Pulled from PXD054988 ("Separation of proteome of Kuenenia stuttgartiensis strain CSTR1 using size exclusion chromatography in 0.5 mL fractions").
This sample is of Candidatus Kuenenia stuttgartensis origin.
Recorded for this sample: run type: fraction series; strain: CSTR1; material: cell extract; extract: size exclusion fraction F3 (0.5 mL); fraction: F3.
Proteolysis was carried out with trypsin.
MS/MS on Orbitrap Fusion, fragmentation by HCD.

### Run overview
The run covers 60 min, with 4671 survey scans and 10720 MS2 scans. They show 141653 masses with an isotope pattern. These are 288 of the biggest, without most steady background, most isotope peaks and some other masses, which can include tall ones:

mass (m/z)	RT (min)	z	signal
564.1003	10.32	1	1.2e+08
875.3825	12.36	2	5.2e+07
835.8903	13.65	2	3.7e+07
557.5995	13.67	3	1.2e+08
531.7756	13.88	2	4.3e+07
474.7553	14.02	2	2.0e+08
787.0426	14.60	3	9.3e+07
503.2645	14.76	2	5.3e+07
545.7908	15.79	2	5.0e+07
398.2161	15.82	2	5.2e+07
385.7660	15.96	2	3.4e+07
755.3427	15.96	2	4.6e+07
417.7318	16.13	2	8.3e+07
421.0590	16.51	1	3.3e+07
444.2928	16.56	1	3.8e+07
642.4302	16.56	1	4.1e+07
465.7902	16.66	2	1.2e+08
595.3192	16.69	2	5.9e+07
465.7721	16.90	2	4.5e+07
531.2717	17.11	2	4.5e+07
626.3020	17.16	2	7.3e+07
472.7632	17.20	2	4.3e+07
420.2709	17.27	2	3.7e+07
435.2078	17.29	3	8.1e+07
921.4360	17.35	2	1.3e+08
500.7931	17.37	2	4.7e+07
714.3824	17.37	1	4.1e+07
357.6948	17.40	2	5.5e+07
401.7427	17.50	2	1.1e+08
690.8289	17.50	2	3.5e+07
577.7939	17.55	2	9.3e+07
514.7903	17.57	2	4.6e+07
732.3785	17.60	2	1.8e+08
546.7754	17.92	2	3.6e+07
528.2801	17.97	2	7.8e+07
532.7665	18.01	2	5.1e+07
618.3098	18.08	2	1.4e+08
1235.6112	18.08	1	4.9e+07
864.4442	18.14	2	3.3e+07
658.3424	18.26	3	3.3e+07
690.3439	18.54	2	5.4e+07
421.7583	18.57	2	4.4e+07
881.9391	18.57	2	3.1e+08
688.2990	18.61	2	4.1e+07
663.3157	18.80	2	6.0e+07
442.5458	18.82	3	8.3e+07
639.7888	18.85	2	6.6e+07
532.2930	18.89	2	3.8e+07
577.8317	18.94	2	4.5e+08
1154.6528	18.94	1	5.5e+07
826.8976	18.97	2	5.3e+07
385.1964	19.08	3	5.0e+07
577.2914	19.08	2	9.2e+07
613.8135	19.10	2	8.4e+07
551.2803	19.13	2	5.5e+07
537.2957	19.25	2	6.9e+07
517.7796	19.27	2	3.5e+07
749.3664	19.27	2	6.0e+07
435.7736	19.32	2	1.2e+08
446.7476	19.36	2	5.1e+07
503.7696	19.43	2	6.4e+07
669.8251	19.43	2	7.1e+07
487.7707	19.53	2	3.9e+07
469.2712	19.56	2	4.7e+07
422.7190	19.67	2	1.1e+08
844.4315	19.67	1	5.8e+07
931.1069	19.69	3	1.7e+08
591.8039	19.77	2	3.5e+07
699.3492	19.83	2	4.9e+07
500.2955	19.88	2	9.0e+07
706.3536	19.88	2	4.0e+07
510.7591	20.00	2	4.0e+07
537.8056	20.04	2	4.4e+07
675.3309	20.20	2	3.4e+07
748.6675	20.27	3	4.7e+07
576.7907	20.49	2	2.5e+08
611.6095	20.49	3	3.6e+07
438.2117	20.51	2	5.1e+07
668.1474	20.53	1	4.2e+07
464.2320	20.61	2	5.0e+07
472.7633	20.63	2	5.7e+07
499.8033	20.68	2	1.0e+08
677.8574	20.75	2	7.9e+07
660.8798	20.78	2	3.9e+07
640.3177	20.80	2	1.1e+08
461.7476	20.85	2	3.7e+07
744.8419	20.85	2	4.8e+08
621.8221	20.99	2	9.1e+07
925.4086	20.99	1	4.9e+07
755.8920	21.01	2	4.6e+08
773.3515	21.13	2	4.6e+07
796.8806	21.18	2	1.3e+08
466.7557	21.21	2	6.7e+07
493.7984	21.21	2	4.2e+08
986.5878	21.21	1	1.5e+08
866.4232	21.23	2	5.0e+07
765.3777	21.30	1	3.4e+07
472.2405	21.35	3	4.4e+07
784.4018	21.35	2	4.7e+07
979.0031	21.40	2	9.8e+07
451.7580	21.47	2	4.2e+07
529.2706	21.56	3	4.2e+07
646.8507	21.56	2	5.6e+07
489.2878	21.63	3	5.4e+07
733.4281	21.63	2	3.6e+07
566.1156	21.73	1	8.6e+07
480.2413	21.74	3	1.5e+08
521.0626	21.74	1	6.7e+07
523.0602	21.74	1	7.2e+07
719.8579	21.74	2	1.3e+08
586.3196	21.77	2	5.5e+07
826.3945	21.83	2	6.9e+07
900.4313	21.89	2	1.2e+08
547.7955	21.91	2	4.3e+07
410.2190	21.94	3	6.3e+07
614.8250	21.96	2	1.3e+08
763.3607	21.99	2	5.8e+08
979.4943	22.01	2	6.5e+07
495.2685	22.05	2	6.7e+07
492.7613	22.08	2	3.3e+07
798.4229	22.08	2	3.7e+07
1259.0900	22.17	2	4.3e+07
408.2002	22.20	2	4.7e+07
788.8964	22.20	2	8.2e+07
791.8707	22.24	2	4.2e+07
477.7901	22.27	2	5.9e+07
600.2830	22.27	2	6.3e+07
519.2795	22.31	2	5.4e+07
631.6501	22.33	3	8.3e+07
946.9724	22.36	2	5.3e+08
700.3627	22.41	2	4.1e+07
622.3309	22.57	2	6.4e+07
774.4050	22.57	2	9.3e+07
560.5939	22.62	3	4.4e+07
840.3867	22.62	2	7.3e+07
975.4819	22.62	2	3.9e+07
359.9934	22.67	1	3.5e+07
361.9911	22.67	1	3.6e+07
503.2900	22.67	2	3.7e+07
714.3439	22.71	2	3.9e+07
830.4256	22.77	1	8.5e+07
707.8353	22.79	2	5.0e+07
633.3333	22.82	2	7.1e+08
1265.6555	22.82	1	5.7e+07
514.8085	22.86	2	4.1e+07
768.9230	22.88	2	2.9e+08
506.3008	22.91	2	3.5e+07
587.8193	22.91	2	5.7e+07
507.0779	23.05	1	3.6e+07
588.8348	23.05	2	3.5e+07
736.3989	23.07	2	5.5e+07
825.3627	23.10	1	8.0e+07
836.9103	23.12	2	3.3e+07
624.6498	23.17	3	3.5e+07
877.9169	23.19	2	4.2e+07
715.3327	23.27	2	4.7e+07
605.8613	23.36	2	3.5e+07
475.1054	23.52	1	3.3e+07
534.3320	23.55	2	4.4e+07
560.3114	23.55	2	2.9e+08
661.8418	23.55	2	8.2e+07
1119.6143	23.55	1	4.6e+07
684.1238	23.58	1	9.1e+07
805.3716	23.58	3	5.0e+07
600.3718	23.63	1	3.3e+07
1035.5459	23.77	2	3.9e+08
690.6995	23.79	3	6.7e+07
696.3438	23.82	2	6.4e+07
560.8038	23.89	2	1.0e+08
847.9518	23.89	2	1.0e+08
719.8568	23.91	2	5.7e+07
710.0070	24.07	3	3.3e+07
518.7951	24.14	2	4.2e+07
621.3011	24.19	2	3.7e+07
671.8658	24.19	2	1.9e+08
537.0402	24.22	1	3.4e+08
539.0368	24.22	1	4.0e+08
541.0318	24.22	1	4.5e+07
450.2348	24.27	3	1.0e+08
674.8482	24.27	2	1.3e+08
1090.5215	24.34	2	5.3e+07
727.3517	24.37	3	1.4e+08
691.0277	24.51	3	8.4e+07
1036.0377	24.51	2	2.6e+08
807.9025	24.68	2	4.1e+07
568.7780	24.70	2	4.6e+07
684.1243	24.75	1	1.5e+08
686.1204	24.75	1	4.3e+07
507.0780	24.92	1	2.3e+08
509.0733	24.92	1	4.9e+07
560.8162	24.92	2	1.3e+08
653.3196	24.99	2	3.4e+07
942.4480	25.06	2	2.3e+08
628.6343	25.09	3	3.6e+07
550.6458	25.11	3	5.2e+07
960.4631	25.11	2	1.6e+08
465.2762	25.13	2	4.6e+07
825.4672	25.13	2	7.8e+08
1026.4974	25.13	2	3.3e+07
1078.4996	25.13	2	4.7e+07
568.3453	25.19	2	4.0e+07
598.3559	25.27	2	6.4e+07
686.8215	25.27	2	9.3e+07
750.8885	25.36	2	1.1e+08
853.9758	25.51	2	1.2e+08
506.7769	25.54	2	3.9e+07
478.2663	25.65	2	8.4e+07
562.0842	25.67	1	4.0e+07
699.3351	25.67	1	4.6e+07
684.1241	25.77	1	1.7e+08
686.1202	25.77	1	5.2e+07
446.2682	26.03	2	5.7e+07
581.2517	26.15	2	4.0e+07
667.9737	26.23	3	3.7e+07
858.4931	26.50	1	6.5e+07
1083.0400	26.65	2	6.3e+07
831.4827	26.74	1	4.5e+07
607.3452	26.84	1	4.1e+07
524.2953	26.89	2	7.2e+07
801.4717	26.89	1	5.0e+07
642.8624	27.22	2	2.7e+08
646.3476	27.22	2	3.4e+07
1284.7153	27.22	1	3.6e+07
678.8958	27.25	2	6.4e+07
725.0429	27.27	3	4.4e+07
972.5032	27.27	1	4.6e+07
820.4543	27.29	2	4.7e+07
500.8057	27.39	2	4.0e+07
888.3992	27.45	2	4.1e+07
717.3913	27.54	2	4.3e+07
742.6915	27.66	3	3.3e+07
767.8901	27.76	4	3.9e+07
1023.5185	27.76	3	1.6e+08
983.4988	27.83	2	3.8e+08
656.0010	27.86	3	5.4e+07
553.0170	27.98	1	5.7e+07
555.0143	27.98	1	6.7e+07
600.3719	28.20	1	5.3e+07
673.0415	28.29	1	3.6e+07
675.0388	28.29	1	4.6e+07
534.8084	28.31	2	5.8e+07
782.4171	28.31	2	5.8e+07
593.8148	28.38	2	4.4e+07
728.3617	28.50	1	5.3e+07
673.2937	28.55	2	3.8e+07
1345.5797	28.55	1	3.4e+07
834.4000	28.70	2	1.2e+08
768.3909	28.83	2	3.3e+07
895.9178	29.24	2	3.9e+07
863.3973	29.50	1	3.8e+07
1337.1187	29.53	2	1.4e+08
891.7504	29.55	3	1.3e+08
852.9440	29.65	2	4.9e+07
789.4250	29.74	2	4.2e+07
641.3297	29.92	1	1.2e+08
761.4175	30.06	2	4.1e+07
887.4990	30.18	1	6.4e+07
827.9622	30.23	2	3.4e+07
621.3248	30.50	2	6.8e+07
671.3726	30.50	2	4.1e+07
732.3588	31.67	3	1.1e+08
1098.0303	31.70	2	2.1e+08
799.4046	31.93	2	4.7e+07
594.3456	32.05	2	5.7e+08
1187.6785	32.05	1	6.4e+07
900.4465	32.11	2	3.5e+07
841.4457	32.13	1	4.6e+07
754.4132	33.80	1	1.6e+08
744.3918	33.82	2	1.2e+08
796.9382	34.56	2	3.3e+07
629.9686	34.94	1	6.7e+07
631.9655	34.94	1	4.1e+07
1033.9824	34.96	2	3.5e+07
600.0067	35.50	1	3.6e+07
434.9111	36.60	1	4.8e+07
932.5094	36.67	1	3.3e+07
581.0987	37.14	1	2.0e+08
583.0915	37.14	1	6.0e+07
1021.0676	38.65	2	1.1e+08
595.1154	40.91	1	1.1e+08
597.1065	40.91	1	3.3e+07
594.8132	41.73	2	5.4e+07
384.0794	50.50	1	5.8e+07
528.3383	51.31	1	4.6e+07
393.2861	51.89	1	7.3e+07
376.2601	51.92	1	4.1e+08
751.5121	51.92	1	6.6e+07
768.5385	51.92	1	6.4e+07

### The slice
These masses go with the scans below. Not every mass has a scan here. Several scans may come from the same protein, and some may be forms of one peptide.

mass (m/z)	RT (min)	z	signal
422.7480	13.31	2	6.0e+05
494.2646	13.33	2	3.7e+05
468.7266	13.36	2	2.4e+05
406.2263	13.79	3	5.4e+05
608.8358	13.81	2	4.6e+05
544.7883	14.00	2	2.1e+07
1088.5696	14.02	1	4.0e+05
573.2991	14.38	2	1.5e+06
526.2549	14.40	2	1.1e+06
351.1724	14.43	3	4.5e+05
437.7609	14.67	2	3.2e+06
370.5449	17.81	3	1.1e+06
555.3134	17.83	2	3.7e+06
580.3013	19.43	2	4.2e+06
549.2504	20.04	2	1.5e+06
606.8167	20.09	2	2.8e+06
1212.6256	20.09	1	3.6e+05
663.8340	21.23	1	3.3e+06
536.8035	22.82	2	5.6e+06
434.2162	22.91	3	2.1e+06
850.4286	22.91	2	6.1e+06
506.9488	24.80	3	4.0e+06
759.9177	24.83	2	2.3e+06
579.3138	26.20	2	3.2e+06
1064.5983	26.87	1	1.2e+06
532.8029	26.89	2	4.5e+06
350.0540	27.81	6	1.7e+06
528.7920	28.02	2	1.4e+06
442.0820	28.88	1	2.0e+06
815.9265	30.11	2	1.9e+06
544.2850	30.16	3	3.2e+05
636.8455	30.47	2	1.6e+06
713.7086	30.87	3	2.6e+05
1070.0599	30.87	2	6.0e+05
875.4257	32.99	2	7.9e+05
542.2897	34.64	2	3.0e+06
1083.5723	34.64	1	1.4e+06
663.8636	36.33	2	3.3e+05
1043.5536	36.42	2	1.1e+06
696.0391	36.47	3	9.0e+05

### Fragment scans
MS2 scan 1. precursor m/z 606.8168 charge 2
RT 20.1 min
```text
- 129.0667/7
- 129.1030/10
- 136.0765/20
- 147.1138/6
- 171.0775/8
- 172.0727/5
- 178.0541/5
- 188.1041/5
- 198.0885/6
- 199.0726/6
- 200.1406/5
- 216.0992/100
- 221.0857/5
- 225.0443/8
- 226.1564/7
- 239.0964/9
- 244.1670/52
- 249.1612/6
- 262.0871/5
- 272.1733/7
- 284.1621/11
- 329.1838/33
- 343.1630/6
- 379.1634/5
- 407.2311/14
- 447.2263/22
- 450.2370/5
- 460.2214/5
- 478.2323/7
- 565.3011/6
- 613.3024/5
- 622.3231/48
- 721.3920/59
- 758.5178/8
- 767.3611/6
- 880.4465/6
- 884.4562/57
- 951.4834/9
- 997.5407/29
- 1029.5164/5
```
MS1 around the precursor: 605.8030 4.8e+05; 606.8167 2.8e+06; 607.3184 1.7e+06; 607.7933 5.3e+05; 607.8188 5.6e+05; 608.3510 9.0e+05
Identified fragments: 147.11 y1 +K | 244.17 y2 +P | 407.23 y3 +Y | 565.30 y5 +SA | 622.32 y6 +G | 721.39 y7 +V | 884.46 y8 +Y | 997.54 y9 +L | 216.10 b2 +TN | 329.18 b3 +L | 129.10 y1-H2O | 226.16 y2-H2O | 198.09 b2-H2O | 199.07 b2-NH3 | 188.10 a2 | 379.16 internal GSAY | 136.08 imm(Y)
Likeliest peptide: TNLYVGSAYPK, probability 99%

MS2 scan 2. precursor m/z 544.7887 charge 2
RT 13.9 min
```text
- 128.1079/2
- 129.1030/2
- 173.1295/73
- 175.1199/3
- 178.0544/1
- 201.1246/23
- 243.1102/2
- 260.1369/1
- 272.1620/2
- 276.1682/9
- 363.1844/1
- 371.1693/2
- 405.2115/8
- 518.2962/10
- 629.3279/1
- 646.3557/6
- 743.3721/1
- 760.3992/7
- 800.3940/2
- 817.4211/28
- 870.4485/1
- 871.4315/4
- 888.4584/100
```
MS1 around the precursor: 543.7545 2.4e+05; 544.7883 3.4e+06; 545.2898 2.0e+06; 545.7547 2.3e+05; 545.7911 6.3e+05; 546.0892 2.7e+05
Identified fragments: 175.12 y1 +R | 276.17 y2 +T | 405.21 y3 +E | 518.30 y4 +I | 646.36 y5 +Q | 760.40 y6 +N | 817.42 y7 +G | 888.46 y8 +A | 201.12 b2 +TV | 272.16 b3 +A | 629.33 y5-NH3 | 743.37 y6-NH3 | 800.39 y7-NH3 | 870.45 y8-H2O | 871.43 y8-NH3 | 173.13 a2 | 243.11 internal NQ | 371.17 internal AGNQ
Likeliest peptide: TVAGNQIETR, probability 99%

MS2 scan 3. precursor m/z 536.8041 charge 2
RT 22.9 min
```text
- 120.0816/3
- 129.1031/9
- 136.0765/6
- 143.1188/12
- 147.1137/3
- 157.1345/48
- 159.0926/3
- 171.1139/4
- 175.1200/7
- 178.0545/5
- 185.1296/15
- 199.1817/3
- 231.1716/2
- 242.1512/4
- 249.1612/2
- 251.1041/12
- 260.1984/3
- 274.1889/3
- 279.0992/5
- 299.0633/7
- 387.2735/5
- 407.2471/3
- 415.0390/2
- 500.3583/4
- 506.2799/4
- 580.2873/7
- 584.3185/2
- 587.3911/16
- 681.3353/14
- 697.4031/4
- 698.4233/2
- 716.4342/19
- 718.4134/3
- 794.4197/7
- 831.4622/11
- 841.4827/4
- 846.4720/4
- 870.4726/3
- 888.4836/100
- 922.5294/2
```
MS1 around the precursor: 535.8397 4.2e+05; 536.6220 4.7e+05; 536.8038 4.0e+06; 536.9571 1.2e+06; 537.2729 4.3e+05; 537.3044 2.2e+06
Identified fragments: 175.12 y1 +R | 274.19 y2 +V | 387.27 y3 +I | 500.36 y4 +L | 587.39 y5 +S | 716.43 y6 +E | 831.46 y7 +D | 888.48 y8 +G | 185.13 b2 +AL | 242.15 b3 +G | 698.42 y6-H2O | 870.47 y8-H2O | 157.13 a2 | 143.12 internal LG-CO | 171.11 internal LG
Likeliest peptide: ALGDESLIVR, probability 99%

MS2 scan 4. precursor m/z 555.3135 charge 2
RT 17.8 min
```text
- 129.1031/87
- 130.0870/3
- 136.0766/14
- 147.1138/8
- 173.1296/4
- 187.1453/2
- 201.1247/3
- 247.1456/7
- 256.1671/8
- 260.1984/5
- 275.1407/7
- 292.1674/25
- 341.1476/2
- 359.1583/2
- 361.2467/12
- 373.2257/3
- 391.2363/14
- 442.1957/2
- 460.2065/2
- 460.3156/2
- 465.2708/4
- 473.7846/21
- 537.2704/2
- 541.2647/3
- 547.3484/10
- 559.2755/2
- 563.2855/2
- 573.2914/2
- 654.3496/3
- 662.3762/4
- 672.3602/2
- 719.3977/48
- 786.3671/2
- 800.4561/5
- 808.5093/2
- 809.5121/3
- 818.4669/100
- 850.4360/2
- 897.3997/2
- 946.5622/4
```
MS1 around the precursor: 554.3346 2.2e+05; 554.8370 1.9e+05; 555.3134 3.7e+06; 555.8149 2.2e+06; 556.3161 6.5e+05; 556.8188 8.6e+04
Identified fragments: 147.11 y1 +K | 260.20 y2 +L | 361.25 y3 +T | 460.32 y4 +V | 547.35 y5 +S | 662.38 y6 +D | 719.40 y7 +G | 818.47 y8 +V | 946.56 y9 +K | 473.78 y9^2 | 292.17 b2 +YK | 391.24 b3 +V | 563.29 b5 +GD | 850.44 b8 +SVT | 129.10 y1-H2O | 130.09 y1-NH3 | 800.46 y8-H2O | 465.27 y9-NH3^2 | 275.14 b2-NH3 | 373.23 b3-H2O | 173.13 internal VT-CO | 201.12 internal VT | 359.16 internal VGDS | 136.08 imm(Y)
Likeliest peptide: YKVGDSVTLK, probability 99%

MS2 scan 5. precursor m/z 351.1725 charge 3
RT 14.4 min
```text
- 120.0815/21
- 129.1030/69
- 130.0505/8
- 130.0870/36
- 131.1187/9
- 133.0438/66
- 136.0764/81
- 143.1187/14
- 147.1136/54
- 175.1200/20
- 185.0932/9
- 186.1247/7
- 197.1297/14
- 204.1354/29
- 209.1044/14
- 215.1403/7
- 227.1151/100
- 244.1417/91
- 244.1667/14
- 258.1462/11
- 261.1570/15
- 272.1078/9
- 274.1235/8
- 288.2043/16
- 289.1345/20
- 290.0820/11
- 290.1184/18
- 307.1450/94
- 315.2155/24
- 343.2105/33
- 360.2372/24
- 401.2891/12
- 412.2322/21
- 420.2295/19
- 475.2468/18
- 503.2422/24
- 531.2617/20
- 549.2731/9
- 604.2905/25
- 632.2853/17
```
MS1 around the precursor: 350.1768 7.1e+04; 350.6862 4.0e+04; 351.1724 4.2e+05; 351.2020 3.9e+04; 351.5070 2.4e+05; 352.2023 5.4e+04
Identified fragments: 147.11 y1 +K | 307.15 y2 +C(+57.02) | 420.23 y3 +I | 549.27 y4 +E | 244.14 b2 +SR | 343.21 b3 +V | 503.24 b4 +C(+57.02) | 632.29 b5 +E | 129.10 y1-H2O | 130.09 y1-NH3 | 289.13 y2-H2O | 290.12 y2-NH3 | 531.26 y4-H2O | 227.12 b2-NH3 | 315.22 a3 | 475.25 a4 | 604.29 a5 | 274.12 internal IC(+57.02) | 290.08 internal C(+57.02)E | 133.04 imm(C(cam))
Likeliest peptide: SRVC(+57.02)EIC(+57.02)K, probability 99%

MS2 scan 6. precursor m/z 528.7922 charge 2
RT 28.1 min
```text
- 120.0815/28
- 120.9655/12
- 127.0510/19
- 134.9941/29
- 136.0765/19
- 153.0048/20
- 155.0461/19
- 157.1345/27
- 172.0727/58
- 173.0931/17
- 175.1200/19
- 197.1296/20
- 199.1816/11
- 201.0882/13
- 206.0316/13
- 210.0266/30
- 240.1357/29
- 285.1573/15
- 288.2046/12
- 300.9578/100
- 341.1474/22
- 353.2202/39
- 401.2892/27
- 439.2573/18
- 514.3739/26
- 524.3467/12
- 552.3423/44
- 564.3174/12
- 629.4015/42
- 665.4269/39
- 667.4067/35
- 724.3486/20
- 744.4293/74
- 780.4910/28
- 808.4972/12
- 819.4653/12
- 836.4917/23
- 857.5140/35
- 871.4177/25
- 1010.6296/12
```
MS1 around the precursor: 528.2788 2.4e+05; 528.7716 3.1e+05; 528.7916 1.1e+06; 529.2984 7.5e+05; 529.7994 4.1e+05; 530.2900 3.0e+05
Identified fragments: none made
Likeliest peptide: unknown

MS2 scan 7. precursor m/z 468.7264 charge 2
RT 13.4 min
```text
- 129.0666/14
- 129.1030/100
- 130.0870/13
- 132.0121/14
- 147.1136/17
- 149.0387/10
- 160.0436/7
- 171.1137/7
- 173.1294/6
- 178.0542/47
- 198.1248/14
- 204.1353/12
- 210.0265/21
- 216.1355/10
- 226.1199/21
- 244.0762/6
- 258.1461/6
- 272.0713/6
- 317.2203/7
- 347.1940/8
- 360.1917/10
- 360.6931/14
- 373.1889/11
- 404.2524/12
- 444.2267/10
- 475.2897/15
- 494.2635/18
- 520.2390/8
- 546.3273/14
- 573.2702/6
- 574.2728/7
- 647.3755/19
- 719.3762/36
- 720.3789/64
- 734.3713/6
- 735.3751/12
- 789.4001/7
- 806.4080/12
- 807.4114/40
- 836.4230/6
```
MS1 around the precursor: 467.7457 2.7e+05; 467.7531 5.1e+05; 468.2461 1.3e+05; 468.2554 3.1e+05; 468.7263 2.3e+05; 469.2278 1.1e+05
Identified fragments: 147.11 y1 +K | 204.14 y2 +G | 317.22 y3 +L | 404.25 y4 +S | 475.29 y5 +A | 546.33 y6 +A | 647.38 y7 +T | 807.41 y8 +C(+57.02) | 129.10 y1-H2O | 130.09 y1-NH3 | 789.40 y8-H2O | 272.07 b2-H2O | 258.15 internal SLG
Likeliest peptide: EC(+57.02)TAASLGK, probability 99%
Likely co-fragmented peptide: KSPQFAEK (2+), giving 216.14 b2 | 347.19 y3 | 494.26 y4 | 719.38 y6 | 806.41 y7

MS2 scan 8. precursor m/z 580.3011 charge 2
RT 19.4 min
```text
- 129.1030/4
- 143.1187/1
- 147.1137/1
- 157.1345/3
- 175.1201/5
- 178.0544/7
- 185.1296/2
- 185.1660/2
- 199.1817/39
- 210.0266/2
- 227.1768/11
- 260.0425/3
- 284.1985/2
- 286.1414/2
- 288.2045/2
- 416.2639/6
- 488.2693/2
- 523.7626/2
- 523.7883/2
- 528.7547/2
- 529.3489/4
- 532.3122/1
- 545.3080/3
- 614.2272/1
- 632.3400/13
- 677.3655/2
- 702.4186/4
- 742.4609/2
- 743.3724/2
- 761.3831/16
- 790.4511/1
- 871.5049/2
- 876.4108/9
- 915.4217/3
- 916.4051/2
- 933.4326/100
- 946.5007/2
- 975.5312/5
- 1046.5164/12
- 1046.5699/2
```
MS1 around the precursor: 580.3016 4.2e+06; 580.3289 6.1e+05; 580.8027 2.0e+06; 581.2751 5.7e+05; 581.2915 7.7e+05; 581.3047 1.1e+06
Identified fragments: 175.12 y1 +R | 288.20 y2 +I | 416.26 y3 +Q | 545.31 y4 +E | 632.34 y5 +S | 761.38 y6 +E | 876.41 y7 +D | 933.43 y8 +G | 1046.52 y9 +L | 523.76 y9^2 | 227.18 b2 +LL | 284.20 b3 +G | 743.37 y6-H2O | 915.42 y8-H2O | 916.41 y8-NH3 | 199.18 a2 | 286.14 internal LGD
Likeliest peptide: LLGDESEQIR, probability 99%

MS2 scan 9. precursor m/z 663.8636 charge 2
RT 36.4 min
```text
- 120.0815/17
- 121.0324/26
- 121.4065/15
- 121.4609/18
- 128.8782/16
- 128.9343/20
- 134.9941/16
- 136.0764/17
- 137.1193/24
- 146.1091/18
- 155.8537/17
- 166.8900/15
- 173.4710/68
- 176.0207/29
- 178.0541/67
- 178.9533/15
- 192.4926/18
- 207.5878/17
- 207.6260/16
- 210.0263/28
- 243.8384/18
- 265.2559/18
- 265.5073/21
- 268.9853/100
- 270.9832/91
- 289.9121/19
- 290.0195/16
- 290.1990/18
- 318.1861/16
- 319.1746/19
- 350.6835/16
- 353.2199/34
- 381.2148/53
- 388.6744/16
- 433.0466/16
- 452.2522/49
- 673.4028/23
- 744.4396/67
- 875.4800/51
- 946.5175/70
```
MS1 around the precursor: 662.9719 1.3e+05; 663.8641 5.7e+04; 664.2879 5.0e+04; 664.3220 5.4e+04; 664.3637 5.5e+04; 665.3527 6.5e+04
Identified fragments: none made
Likeliest peptide: none found

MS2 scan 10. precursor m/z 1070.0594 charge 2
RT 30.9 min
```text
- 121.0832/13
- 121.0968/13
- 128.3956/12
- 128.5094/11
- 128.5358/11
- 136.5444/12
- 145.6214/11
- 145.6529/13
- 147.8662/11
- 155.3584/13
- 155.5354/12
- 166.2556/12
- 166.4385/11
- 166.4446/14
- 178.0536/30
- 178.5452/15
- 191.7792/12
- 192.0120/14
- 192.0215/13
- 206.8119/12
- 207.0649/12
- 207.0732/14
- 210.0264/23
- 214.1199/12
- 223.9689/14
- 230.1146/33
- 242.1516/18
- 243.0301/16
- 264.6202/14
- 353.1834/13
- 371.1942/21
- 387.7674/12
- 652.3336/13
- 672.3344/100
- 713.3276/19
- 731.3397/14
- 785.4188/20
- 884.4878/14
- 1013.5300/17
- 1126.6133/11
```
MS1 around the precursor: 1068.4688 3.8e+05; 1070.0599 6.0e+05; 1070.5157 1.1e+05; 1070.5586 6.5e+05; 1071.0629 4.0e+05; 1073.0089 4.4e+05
Identified fragments: 672.33 y7 | 785.42 y8 +I | 884.49 y9 +V | 1013.53 y10 +E | 242.15 b2 +QL | 371.19 b3 +E | 353.18 b3-H2O | 652.33 b6-NH3
Likeliest peptide: QLEIQGAC(+57.02)ILEVIPNGAADK, probability 90%

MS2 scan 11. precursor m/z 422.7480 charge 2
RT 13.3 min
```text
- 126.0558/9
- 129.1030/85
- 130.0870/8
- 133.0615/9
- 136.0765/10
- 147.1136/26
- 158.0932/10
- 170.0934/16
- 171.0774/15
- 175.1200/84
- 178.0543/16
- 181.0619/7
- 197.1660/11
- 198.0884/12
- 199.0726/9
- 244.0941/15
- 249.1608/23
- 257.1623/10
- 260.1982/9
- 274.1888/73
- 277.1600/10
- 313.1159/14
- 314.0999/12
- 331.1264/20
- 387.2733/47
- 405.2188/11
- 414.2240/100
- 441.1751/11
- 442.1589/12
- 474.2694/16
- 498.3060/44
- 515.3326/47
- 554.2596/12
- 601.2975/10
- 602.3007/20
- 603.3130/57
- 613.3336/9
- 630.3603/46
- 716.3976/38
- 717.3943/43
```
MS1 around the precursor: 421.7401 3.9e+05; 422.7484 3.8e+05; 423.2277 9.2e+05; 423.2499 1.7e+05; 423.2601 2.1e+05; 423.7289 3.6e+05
Identified fragments: 175.12 y1 +R | 474.27 y4 +VAE | 603.31 y5 +E | 716.40 y6 +I | 158.09 y1-NH3
Likeliest peptide: KIEVAER, probability 80%; or anything else, probability 20%
Likely co-fragmented peptide: QSDQLVR (2+), giving 274.19 y2 | 331.13 b3 | 387.27 y3 | 515.33 y4 | 630.36 y5

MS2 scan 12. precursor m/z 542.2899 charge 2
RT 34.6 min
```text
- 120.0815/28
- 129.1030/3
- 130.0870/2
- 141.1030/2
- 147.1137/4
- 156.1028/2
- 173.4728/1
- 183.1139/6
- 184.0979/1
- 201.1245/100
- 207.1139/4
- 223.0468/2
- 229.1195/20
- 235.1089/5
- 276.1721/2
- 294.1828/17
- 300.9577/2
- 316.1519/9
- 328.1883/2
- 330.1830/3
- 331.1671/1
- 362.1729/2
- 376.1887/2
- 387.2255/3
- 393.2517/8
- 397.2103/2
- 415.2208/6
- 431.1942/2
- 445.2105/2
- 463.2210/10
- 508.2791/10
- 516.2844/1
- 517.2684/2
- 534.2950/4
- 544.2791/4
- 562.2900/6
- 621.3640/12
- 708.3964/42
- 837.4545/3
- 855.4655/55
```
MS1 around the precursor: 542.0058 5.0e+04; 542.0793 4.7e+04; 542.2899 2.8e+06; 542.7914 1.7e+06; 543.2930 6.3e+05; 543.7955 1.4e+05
Identified fragments: 147.11 y1 +K | 294.18 y2 +F | 393.25 y3 +V | 508.28 y4 +D | 621.36 y5 +L | 708.40 y6 +S | 855.47 y7 +F | 229.12 b2 +DL | 376.19 b3 +F | 463.22 b4 +S | 129.10 y1-H2O | 130.09 y1-NH3 | 276.17 y2-H2O | 837.45 y7-H2O | 445.21 b4-H2O | 201.12 a2 | 207.11 internal FS-CO | 235.11 internal FS | 316.15 internal SLD | 328.19 internal LDV | 362.17 internal DVF | 415.22 internal SLDV | 120.08 imm(F)
Likeliest peptide: DLFSLDVFK, probability 99%

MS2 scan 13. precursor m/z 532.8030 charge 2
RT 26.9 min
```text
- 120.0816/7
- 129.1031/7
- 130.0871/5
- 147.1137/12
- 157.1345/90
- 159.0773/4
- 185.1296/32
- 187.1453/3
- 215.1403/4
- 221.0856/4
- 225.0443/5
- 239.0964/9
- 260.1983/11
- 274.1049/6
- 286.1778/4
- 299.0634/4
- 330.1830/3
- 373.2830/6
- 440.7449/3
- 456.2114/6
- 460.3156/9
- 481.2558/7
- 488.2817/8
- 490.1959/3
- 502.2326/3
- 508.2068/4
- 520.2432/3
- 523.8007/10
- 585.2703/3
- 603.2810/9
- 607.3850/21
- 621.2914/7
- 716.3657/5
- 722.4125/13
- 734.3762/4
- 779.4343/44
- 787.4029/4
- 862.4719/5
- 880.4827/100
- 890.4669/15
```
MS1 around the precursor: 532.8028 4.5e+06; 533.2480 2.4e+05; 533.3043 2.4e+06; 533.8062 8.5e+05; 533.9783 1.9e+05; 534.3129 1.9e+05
Identified fragments: 147.11 y1 +K | 260.20 y2 +L | 373.28 y3 +L | 460.32 y4 +S | 607.39 y5 +F | 722.41 y6 +D | 779.43 y7 +G | 880.48 y8 +T | 440.74 y8^2 | 185.13 b2 +AL | 286.18 b3 +T | 129.10 y1-H2O | 130.09 y1-NH3 | 862.47 y8-H2O | 488.28 y9-H2O^2 | 787.40 b8-H2O | 157.13 a2 | 523.80 parent-H2O^2 | 159.08 internal TG | 187.15 internal LT-CO | 215.14 internal LT | 274.10 internal TGD | 120.08 imm(F)
Likeliest peptide: ALTGDFSLLK, probability 99%

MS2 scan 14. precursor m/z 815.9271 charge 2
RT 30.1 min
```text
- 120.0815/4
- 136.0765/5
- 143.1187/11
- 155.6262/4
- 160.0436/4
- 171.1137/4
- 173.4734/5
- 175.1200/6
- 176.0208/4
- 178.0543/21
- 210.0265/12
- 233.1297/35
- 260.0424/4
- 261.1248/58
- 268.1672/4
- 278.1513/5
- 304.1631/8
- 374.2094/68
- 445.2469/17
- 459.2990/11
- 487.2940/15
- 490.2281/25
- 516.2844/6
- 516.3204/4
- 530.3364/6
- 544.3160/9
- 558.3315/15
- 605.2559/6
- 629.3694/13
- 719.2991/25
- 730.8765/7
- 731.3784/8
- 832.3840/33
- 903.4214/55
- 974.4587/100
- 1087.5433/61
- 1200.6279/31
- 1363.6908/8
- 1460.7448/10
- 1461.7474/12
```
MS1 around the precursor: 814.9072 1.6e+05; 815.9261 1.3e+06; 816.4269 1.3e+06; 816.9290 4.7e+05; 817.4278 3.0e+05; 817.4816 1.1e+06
Identified fragments: 175.12 y1 +R | 304.16 y2 +E | 490.23 y4 +GE | 605.26 y5 +D | 719.30 y6 +N | 832.38 y7 +L | 903.42 y8 +A | 974.46 y9 +A | 1087.54 y10 +I | 1200.63 y11 +L | 1363.69 y12 +Y | 1460.74 y13 +P | 730.88 y13^2 | 171.11 b2 +AV | 268.17 b3 +P | 544.32 b5 +YL | 143.12 a2 | 516.32 a5 | 233.13 internal PY-CO | 261.12 internal PY | 374.21 internal PYL | 487.29 internal PYLI | 558.33 internal PYLIA | 629.37 internal PYLIAA | 136.08 imm(Y) | 731.38 y13^2+i | 1461.75 y13+i
Likeliest peptide: AVPYLIAALNDGEER, probability 99%

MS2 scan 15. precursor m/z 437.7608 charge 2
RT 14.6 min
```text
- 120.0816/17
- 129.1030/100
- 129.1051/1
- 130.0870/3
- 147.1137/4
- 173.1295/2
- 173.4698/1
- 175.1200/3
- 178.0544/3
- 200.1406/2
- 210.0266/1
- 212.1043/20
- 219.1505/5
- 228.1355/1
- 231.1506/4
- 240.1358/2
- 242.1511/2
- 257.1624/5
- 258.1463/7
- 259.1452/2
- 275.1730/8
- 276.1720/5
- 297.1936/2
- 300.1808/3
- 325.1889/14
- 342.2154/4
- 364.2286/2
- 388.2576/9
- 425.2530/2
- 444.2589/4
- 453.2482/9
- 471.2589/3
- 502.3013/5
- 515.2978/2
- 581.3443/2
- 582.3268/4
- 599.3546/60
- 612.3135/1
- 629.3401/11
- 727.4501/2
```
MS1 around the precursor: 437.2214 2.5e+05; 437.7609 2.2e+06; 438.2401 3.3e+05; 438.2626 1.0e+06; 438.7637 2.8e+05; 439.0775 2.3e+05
Identified fragments: 147.11 y1 +K | 275.17 y2 +Q | 388.26 y3 +I | 502.30 y4 +N | 599.35 y5 +P | 300.18 y5^2 | 727.45 y6 +K | 364.23 y6^2 | 276.17 b2 +FK | 129.10 y1-H2O | 130.09 y1-NH3 | 257.16 y2-H2O | 258.15 y2-NH3 | 582.33 y5-NH3 | 259.15 b2-NH3 | 325.19 internal PNI | 453.25 internal PNIQ | 120.08 imm(F)
Likeliest peptide: FKPNIQK, probability 99%

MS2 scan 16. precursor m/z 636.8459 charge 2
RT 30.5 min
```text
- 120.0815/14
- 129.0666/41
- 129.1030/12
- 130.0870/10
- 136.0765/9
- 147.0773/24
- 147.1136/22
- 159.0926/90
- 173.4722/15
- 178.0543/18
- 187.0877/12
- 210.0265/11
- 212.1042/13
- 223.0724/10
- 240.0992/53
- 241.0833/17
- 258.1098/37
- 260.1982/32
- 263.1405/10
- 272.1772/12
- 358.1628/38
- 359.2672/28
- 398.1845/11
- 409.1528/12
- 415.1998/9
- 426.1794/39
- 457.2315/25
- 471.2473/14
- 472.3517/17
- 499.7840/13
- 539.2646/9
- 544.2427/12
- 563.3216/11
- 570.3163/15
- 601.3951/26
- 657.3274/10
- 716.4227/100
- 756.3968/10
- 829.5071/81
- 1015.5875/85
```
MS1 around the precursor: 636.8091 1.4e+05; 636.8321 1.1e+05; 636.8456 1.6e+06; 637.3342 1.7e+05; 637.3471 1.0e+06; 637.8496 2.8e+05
Identified fragments: 147.11 y1 +K | 260.20 y2 +L | 359.27 y3 +V | 472.35 y4 +I | 601.40 y5 +E | 716.42 y6 +D | 829.51 y7 +L | 1015.59 y8 +W | 258.11 b2 +EQ | 129.10 y1-H2O | 130.09 y1-NH3 | 499.78 y8-NH3^2 | 563.32 y9-H2O^2 | 240.10 b2-H2O | 241.08 b2-NH3 | 426.18 b3-H2O | 539.26 b4-H2O | 358.16 internal LDE | 415.20 internal WLD | 457.23 internal DEIV | 471.25 internal LDEI | 544.24 internal WLDE | 159.09 imm(W)
Likeliest peptide: EQWLDEIVLK, probability 99%

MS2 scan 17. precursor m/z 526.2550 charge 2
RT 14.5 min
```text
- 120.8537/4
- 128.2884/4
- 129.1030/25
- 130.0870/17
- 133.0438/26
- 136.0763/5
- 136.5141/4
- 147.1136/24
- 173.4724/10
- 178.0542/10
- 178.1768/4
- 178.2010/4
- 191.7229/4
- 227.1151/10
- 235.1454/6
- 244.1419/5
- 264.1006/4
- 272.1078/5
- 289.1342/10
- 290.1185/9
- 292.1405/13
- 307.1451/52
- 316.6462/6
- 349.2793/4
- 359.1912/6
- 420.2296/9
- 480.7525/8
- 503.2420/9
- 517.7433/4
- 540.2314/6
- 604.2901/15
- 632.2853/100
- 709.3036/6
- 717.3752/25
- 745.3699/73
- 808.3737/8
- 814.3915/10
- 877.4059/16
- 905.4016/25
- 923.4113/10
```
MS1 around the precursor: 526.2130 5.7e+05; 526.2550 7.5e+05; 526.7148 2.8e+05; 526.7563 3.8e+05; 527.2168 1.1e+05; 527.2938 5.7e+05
The same neutral mass as scan 5, in a different charge state and at about the same time. Recurring here: that scan's b2, b4, b5, y1, y2 and y3.
Identified fragments: 147.11 y1 +K | 307.15 y2 +C(+57.02) | 420.23 y3 +I | 709.30 y5 +C(+57.02)E | 808.37 y6 +V | 244.14 b2 +SR | 503.24 b4 +VC(+57.02) | 632.29 b5 +E | 316.65 b5^2 | 745.37 b6 +I | 905.40 b7 +C(+57.02) | 129.10 y1-H2O | 130.09 y1-NH3 | 289.13 y2-H2O | 290.12 y2-NH3 | 227.12 b2-NH3 | 604.29 a5 | 717.38 a6 | 877.41 a7 | 517.74 parent-NH3^2 | 133.04 imm(C(cam))
Likeliest peptide: SRVC(+57.02)EIC(+57.02)K, probability 99%

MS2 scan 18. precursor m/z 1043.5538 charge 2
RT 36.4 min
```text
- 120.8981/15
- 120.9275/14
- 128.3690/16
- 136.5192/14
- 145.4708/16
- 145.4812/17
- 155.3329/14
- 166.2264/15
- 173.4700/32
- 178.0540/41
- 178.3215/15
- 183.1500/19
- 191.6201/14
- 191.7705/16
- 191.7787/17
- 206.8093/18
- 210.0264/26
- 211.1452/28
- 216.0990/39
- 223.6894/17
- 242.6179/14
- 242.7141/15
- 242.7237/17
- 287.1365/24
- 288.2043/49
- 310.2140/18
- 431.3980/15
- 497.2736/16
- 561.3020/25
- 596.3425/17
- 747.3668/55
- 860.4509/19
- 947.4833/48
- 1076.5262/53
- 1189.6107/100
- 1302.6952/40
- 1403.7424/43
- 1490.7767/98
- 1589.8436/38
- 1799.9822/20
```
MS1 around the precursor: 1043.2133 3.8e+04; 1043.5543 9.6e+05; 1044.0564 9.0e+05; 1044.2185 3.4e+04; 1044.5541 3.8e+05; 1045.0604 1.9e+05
Identified fragments: 288.20 y2 +LR | 561.30 y5 +TGD | 747.37 y7 +GE | 860.45 y8 +L | 947.48 y9 +S | 1076.53 y10 +E | 1189.61 y11 +I | 1302.70 y12 +I | 1403.74 y13 +T | 1490.78 y14 +S | 1589.84 y15 +V | 1799.98 y17 +PI | 216.10 b2 +TN | 287.14 b3 +A | 497.27 b5 +PI | 596.34 b6 +V | 183.15 internal PI-CO | 211.15 internal PI | 310.21 internal PIV
Likeliest peptide: TNAPIVSTIIESLGETGDLR, probability 99%

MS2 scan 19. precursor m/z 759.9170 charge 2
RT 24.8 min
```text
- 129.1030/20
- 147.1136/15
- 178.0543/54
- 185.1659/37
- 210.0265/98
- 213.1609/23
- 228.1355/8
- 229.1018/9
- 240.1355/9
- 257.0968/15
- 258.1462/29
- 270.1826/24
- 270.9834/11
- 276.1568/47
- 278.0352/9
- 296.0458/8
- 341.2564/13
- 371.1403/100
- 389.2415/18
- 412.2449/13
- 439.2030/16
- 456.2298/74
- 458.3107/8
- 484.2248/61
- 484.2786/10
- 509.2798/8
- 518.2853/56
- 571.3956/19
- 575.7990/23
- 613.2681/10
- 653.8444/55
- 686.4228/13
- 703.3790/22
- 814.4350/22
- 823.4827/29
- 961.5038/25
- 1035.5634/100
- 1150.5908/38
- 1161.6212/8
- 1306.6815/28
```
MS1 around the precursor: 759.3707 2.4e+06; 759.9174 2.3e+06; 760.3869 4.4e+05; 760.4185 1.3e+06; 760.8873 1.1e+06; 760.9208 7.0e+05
Identified fragments: 458.31 y4 | 571.40 y5 +I | 686.42 y6 +D | 823.48 y7 +H | 412.24 y7^2 | 1035.56 y9 +PD | 518.29 y9^2 | 1150.59 y10 +D | 575.80 y10^2 | 1306.68 y12 +GV | 653.84 y12^2 | 703.38 y13^2 +V | 213.16 b2 +LV | 270.18 b3 +G | 484.28 b5 +VD | 509.28 y9-H2O^2 | 185.17 a2
Likeliest peptide: LVGVDPDHDIAVLR, probability 99%

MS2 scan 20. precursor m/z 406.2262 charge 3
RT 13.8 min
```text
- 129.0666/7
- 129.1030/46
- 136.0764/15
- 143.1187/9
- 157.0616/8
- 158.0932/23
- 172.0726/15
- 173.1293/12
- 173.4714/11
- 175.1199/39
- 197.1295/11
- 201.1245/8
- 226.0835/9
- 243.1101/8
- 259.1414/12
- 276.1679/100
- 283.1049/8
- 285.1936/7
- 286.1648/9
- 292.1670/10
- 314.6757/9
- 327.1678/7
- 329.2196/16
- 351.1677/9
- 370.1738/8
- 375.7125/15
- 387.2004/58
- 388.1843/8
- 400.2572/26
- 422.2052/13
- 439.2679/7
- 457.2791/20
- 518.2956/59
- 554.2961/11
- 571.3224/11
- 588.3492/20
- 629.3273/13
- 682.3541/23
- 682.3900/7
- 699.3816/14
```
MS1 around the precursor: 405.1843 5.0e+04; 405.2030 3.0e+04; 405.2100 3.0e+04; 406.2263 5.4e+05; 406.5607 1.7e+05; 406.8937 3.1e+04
Relative to scan 2, the neutral mass is about 128.09 Da heavier. Shared peaks include that scan's y1, y2 and y4. Moved by the same mass: that scan's b2 to 329.22 (b3 here), b3 to 400.26 (b4 here).
Identified fragments: 175.12 y1 +R | 276.17 y2 +T | 518.30 y4 +IE | 329.22 b3 +KTV | 400.26 b4 +A | 457.28 b5 +G | 571.32 b6 +N | 286.16 b6^2 | 699.38 b7 +Q | 158.09 y1-NH3 | 259.14 y2-NH3 | 387.20 y3-H2O | 388.18 y3-NH3 | 629.33 y5-NH3 | 314.68 y5-H2O^2 | 439.27 b5-H2O | 554.30 b6-NH3 | 682.35 b7-NH3 | 129.07 internal AG | 172.07 internal GN | 173.13 internal TV-CO | 201.12 internal TV | 243.11 internal NQ
Likeliest peptide: KTVAGNQIETR, probability 99%

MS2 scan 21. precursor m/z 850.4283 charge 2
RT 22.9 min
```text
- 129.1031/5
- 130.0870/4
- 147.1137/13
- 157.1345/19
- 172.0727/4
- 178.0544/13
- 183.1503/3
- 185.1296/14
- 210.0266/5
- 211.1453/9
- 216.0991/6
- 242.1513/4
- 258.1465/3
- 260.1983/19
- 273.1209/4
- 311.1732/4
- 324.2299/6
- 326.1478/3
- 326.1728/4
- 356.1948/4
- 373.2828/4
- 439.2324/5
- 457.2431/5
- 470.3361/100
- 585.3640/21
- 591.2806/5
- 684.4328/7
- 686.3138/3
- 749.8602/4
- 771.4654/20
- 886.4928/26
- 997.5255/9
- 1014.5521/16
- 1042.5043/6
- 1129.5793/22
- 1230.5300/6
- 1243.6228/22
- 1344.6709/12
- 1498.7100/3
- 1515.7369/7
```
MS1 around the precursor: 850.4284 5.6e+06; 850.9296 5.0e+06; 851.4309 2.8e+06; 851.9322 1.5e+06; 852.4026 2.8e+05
Identified fragments: 147.11 y1 +K | 260.20 y2 +I | 373.28 y3 +L | 470.34 y4 +P | 585.36 y5 +D | 684.43 y6 +V | 771.47 y7 +S | 886.49 y8 +D | 1014.55 y9 +Q | 1129.58 y10 +D | 1243.62 y11 +N | 1344.67 y12 +T | 1515.74 y14 +GN | 185.13 b2 +AL | 242.15 b3 +G | 356.19 b4 +N | 457.24 b5 +T | 686.31 b7 +ND | 1230.53 b12 | 129.10 y1-H2O | 130.09 y1-NH3 | 997.53 y9-NH3 | 1498.71 y14-NH3 | 749.86 y14-NH3^2 | 439.23 b5-H2O | 157.13 a2 | 172.07 internal GN | 183.15 internal PL-CO | 211.15 internal PL | 216.10 internal NT | 273.12 internal GNT | 324.23 internal PLI | 326.17 internal DPL
Likeliest peptide: ALGNTNDQDSVDPLIK, probability 99%

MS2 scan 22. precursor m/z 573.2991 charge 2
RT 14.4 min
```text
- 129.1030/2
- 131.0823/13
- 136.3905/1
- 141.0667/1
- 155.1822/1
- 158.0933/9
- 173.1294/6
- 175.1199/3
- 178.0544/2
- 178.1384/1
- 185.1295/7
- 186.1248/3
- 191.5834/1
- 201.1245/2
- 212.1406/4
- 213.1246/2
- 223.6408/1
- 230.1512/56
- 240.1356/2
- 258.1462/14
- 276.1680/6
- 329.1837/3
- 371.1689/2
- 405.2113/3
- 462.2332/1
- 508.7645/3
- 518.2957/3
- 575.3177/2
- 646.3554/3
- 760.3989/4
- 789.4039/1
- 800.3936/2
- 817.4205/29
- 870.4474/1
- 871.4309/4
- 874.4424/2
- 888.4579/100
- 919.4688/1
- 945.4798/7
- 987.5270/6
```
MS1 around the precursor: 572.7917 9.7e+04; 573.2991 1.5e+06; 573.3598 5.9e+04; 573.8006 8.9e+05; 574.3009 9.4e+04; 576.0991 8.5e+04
Against scan 2, the neutral mass is about 57.02 Da heavier. The peaks in common include scan 2's y1, y2, y3, y4, y5, y6, y7 and y8. Shifted by that mass: scan 2's b2 to 258.15, b3 to 329.18.
Identified fragments: 175.12 y1 +R | 276.17 y2 +T | 405.21 y3 +E | 518.30 y4 +I | 646.36 y5 +Q | 760.40 y6 +N | 817.42 y7 +G | 888.46 y8 +A | 987.53 y9 +V | 258.15 b2 +(+57.02)-TV | 329.18 b3 +A | 158.09 y1-NH3 | 800.39 y7-NH3 | 871.43 y8-NH3 | 240.14 b2-H2O | 131.08 a1 | 230.15 a2 | 371.17 internal AGNQ
Likeliest peptide: (+57.02)-TVAGNQIETR, probability 80%; or anything else, probability 20%

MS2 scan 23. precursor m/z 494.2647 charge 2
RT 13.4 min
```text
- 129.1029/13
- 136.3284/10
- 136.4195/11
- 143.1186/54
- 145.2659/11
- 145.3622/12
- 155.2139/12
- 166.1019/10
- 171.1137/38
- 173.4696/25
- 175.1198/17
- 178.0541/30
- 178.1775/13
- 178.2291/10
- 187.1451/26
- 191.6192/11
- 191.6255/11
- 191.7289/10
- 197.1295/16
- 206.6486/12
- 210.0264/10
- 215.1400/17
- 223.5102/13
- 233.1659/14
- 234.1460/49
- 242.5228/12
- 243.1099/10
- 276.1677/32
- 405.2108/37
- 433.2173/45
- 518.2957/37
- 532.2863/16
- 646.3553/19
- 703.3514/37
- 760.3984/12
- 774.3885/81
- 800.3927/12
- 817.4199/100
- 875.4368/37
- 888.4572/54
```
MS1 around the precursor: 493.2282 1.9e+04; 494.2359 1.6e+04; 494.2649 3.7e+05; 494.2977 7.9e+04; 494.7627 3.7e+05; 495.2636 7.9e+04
Against scan 2, this peptide measures about 101.05 Da lighter. Recurring here: that scan's y1, y2, y3, y4, y5, y6, y7 and y8. Shifted by that mass: that scan's b3 to 171.11 (b2 here).
Identified fragments: 175.12 y1 +R | 276.17 y2 +T | 405.21 y3 +E | 518.30 y4 +I | 646.36 y5 +Q | 760.40 y6 +N | 817.42 y7 +G | 888.46 y8 +A | 171.11 b2 +VA | 800.39 y7-NH3 | 143.12 a2 | 243.11 internal NQ
Likeliest peptide: VAGNQIETR, probability 99%

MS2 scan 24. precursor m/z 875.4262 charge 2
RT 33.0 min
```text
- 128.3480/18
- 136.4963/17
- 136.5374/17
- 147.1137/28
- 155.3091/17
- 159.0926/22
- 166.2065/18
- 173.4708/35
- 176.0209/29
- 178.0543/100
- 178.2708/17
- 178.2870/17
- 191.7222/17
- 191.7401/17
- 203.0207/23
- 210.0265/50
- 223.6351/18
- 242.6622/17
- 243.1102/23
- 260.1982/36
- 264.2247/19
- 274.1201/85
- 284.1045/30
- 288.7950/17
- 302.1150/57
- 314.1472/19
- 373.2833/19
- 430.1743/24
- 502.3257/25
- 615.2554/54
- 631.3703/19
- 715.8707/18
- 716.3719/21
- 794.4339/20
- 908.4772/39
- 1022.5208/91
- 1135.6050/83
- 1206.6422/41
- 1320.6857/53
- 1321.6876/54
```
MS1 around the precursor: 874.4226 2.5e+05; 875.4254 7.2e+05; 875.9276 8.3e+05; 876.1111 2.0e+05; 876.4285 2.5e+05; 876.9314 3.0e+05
Identified fragments: 147.11 y1 +K | 260.20 y2 +L | 373.28 y3 +I | 502.33 y4 +E | 631.37 y5 +E | 794.43 y6 +Y | 908.48 y7 +N | 1022.52 y8 +N | 1135.61 y9 +L | 1206.64 y10 +A | 1320.69 y11 +N | 302.12 b2 +DW | 430.17 b3 +Q | 615.26 b5 +NA | 715.87 y12-H2O^2 | 284.10 b2-H2O | 274.12 a2 | 243.11 internal QN | 314.15 internal QNA | 159.09 imm(W) | 716.37 y12-H2O^2+i | 1321.69 y11+i
Likeliest peptide: DWQNALNNYEEILK, probability 99%

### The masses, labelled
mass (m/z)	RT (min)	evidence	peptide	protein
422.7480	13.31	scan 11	KIEVAER (uncertain)	nodH, if the peptide is right
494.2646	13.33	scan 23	VAGNQIETR	rpmB
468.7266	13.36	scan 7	EC(+57.02)TAASLGK	Uncharacterized protein (A0A2C9CDT9)
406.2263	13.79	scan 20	KTVAGNQIETR	rpmB
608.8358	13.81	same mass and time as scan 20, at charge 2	KTVAGNQIETR	rpmB
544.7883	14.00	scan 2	TVAGNQIETR	rpmB
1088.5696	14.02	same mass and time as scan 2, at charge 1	TVAGNQIETR	rpmB
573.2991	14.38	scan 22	(+57.02)-TVAGNQIETR (uncertain)	rpmB, if the peptide is right
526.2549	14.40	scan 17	SRVC(+57.02)EIC(+57.02)K	rpmB
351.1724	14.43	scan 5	SRVC(+57.02)EIC(+57.02)K	rpmB
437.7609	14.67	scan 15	FKPNIQK	rpmB
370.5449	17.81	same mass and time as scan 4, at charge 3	YKVGDSVTLK	Serine protease-like protein (A0A2C9CIJ0)
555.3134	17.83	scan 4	YKVGDSVTLK	Serine protease-like protein (A0A2C9CIJ0)
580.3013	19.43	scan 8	LLGDESEQIR	Uncharacterized protein (A0A2C9CDT9)
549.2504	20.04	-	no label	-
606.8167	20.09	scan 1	TNLYVGSAYPK	nodH
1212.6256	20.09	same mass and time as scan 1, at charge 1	TNLYVGSAYPK	nodH
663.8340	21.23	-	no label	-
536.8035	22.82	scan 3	ALGDESLIVR	Uncharacterized protein (A0A2C9CDT9)
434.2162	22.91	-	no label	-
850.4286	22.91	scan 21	ALGNTNDQDSVDPLIK	Uncharacterized protein (A0A2C9CDT9)
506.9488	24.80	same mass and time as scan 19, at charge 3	LVGVDPDHDIAVLR	Serine protease-like protein (A0A2C9CIJ0)
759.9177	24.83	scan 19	LVGVDPDHDIAVLR	Serine protease-like protein (A0A2C9CIJ0)
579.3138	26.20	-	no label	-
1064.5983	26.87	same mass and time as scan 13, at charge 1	ALTGDFSLLK	nodH
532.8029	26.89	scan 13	ALTGDFSLLK	nodH
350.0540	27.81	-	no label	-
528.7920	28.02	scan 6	no label	-
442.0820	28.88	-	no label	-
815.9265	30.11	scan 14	AVPYLIAALNDGEER	Uncharacterized protein (A0A2C9CDT9)
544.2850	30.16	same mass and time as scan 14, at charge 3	AVPYLIAALNDGEER	Uncharacterized protein (A0A2C9CDT9)
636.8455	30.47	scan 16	EQWLDEIVLK	Uncharacterized protein (A0A2C9CDT9)
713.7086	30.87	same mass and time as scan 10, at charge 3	QLEIQGAC(+57.02)ILEVIPNGAADK	Serine protease-like protein (A0A2C9CIJ0)
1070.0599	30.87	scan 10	QLEIQGAC(+57.02)ILEVIPNGAADK	Serine protease-like protein (A0A2C9CIJ0)
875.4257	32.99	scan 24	DWQNALNNYEEILK	Uncharacterized protein (A0A2C9CDT9)
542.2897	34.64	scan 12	DLFSLDVFK	Serine protease-like protein (A0A2C9CIJ0)
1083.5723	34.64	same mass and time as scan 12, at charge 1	DLFSLDVFK	Serine protease-like protein (A0A2C9CIJ0)
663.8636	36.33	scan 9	no label	-
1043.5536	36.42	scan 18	TNAPIVSTIIESLGETGDLR	Uncharacterized protein (A0A2C9CDT9)
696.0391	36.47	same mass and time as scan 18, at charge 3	TNAPIVSTIIESLGETGDLR	Uncharacterized protein (A0A2C9CDT9)

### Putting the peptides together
- Scans 1 and 13: 2 peptides of Putative sulfotransferase NodH (nodH, Q1Q6X7, Kuenenia stuttgartiensis). These scans cover residues 49-58 and 139-149 of its 253 residues. Scan 11 may belong here too.
- Scans 2, 5, 15, 17, 20 and 23: 5 peptides of Large ribosomal subunit protein bL28 (rpmB, Q1Q1K6, Kuenenia stuttgartiensis). These scans cover residues 14-21, 23-33 and 54-60 of its 89 residues. Scan 22 may belong here too.
- Scans 3, 7, 8, 14, 16, 18, 21 and 24: 8 peptides of Uncharacterized protein (glpQ_2, A0A2C9CDT9, Kuenenia stuttgartiensis). These scans cover residues 120-129, 168-183, 228-237, 341-350, 377-396, 414-422, 428-442 and 577-590 of its 691 residues.
- Scans 4, 10, 12 and 19: 4 peptides of Serine protease-like protein (htrA_3, A0A2C9CIJ0, Kuenenia stuttgartiensis). These scans cover residues 74-82, 126-139, 279-298 and 339-348 of its 368 residues.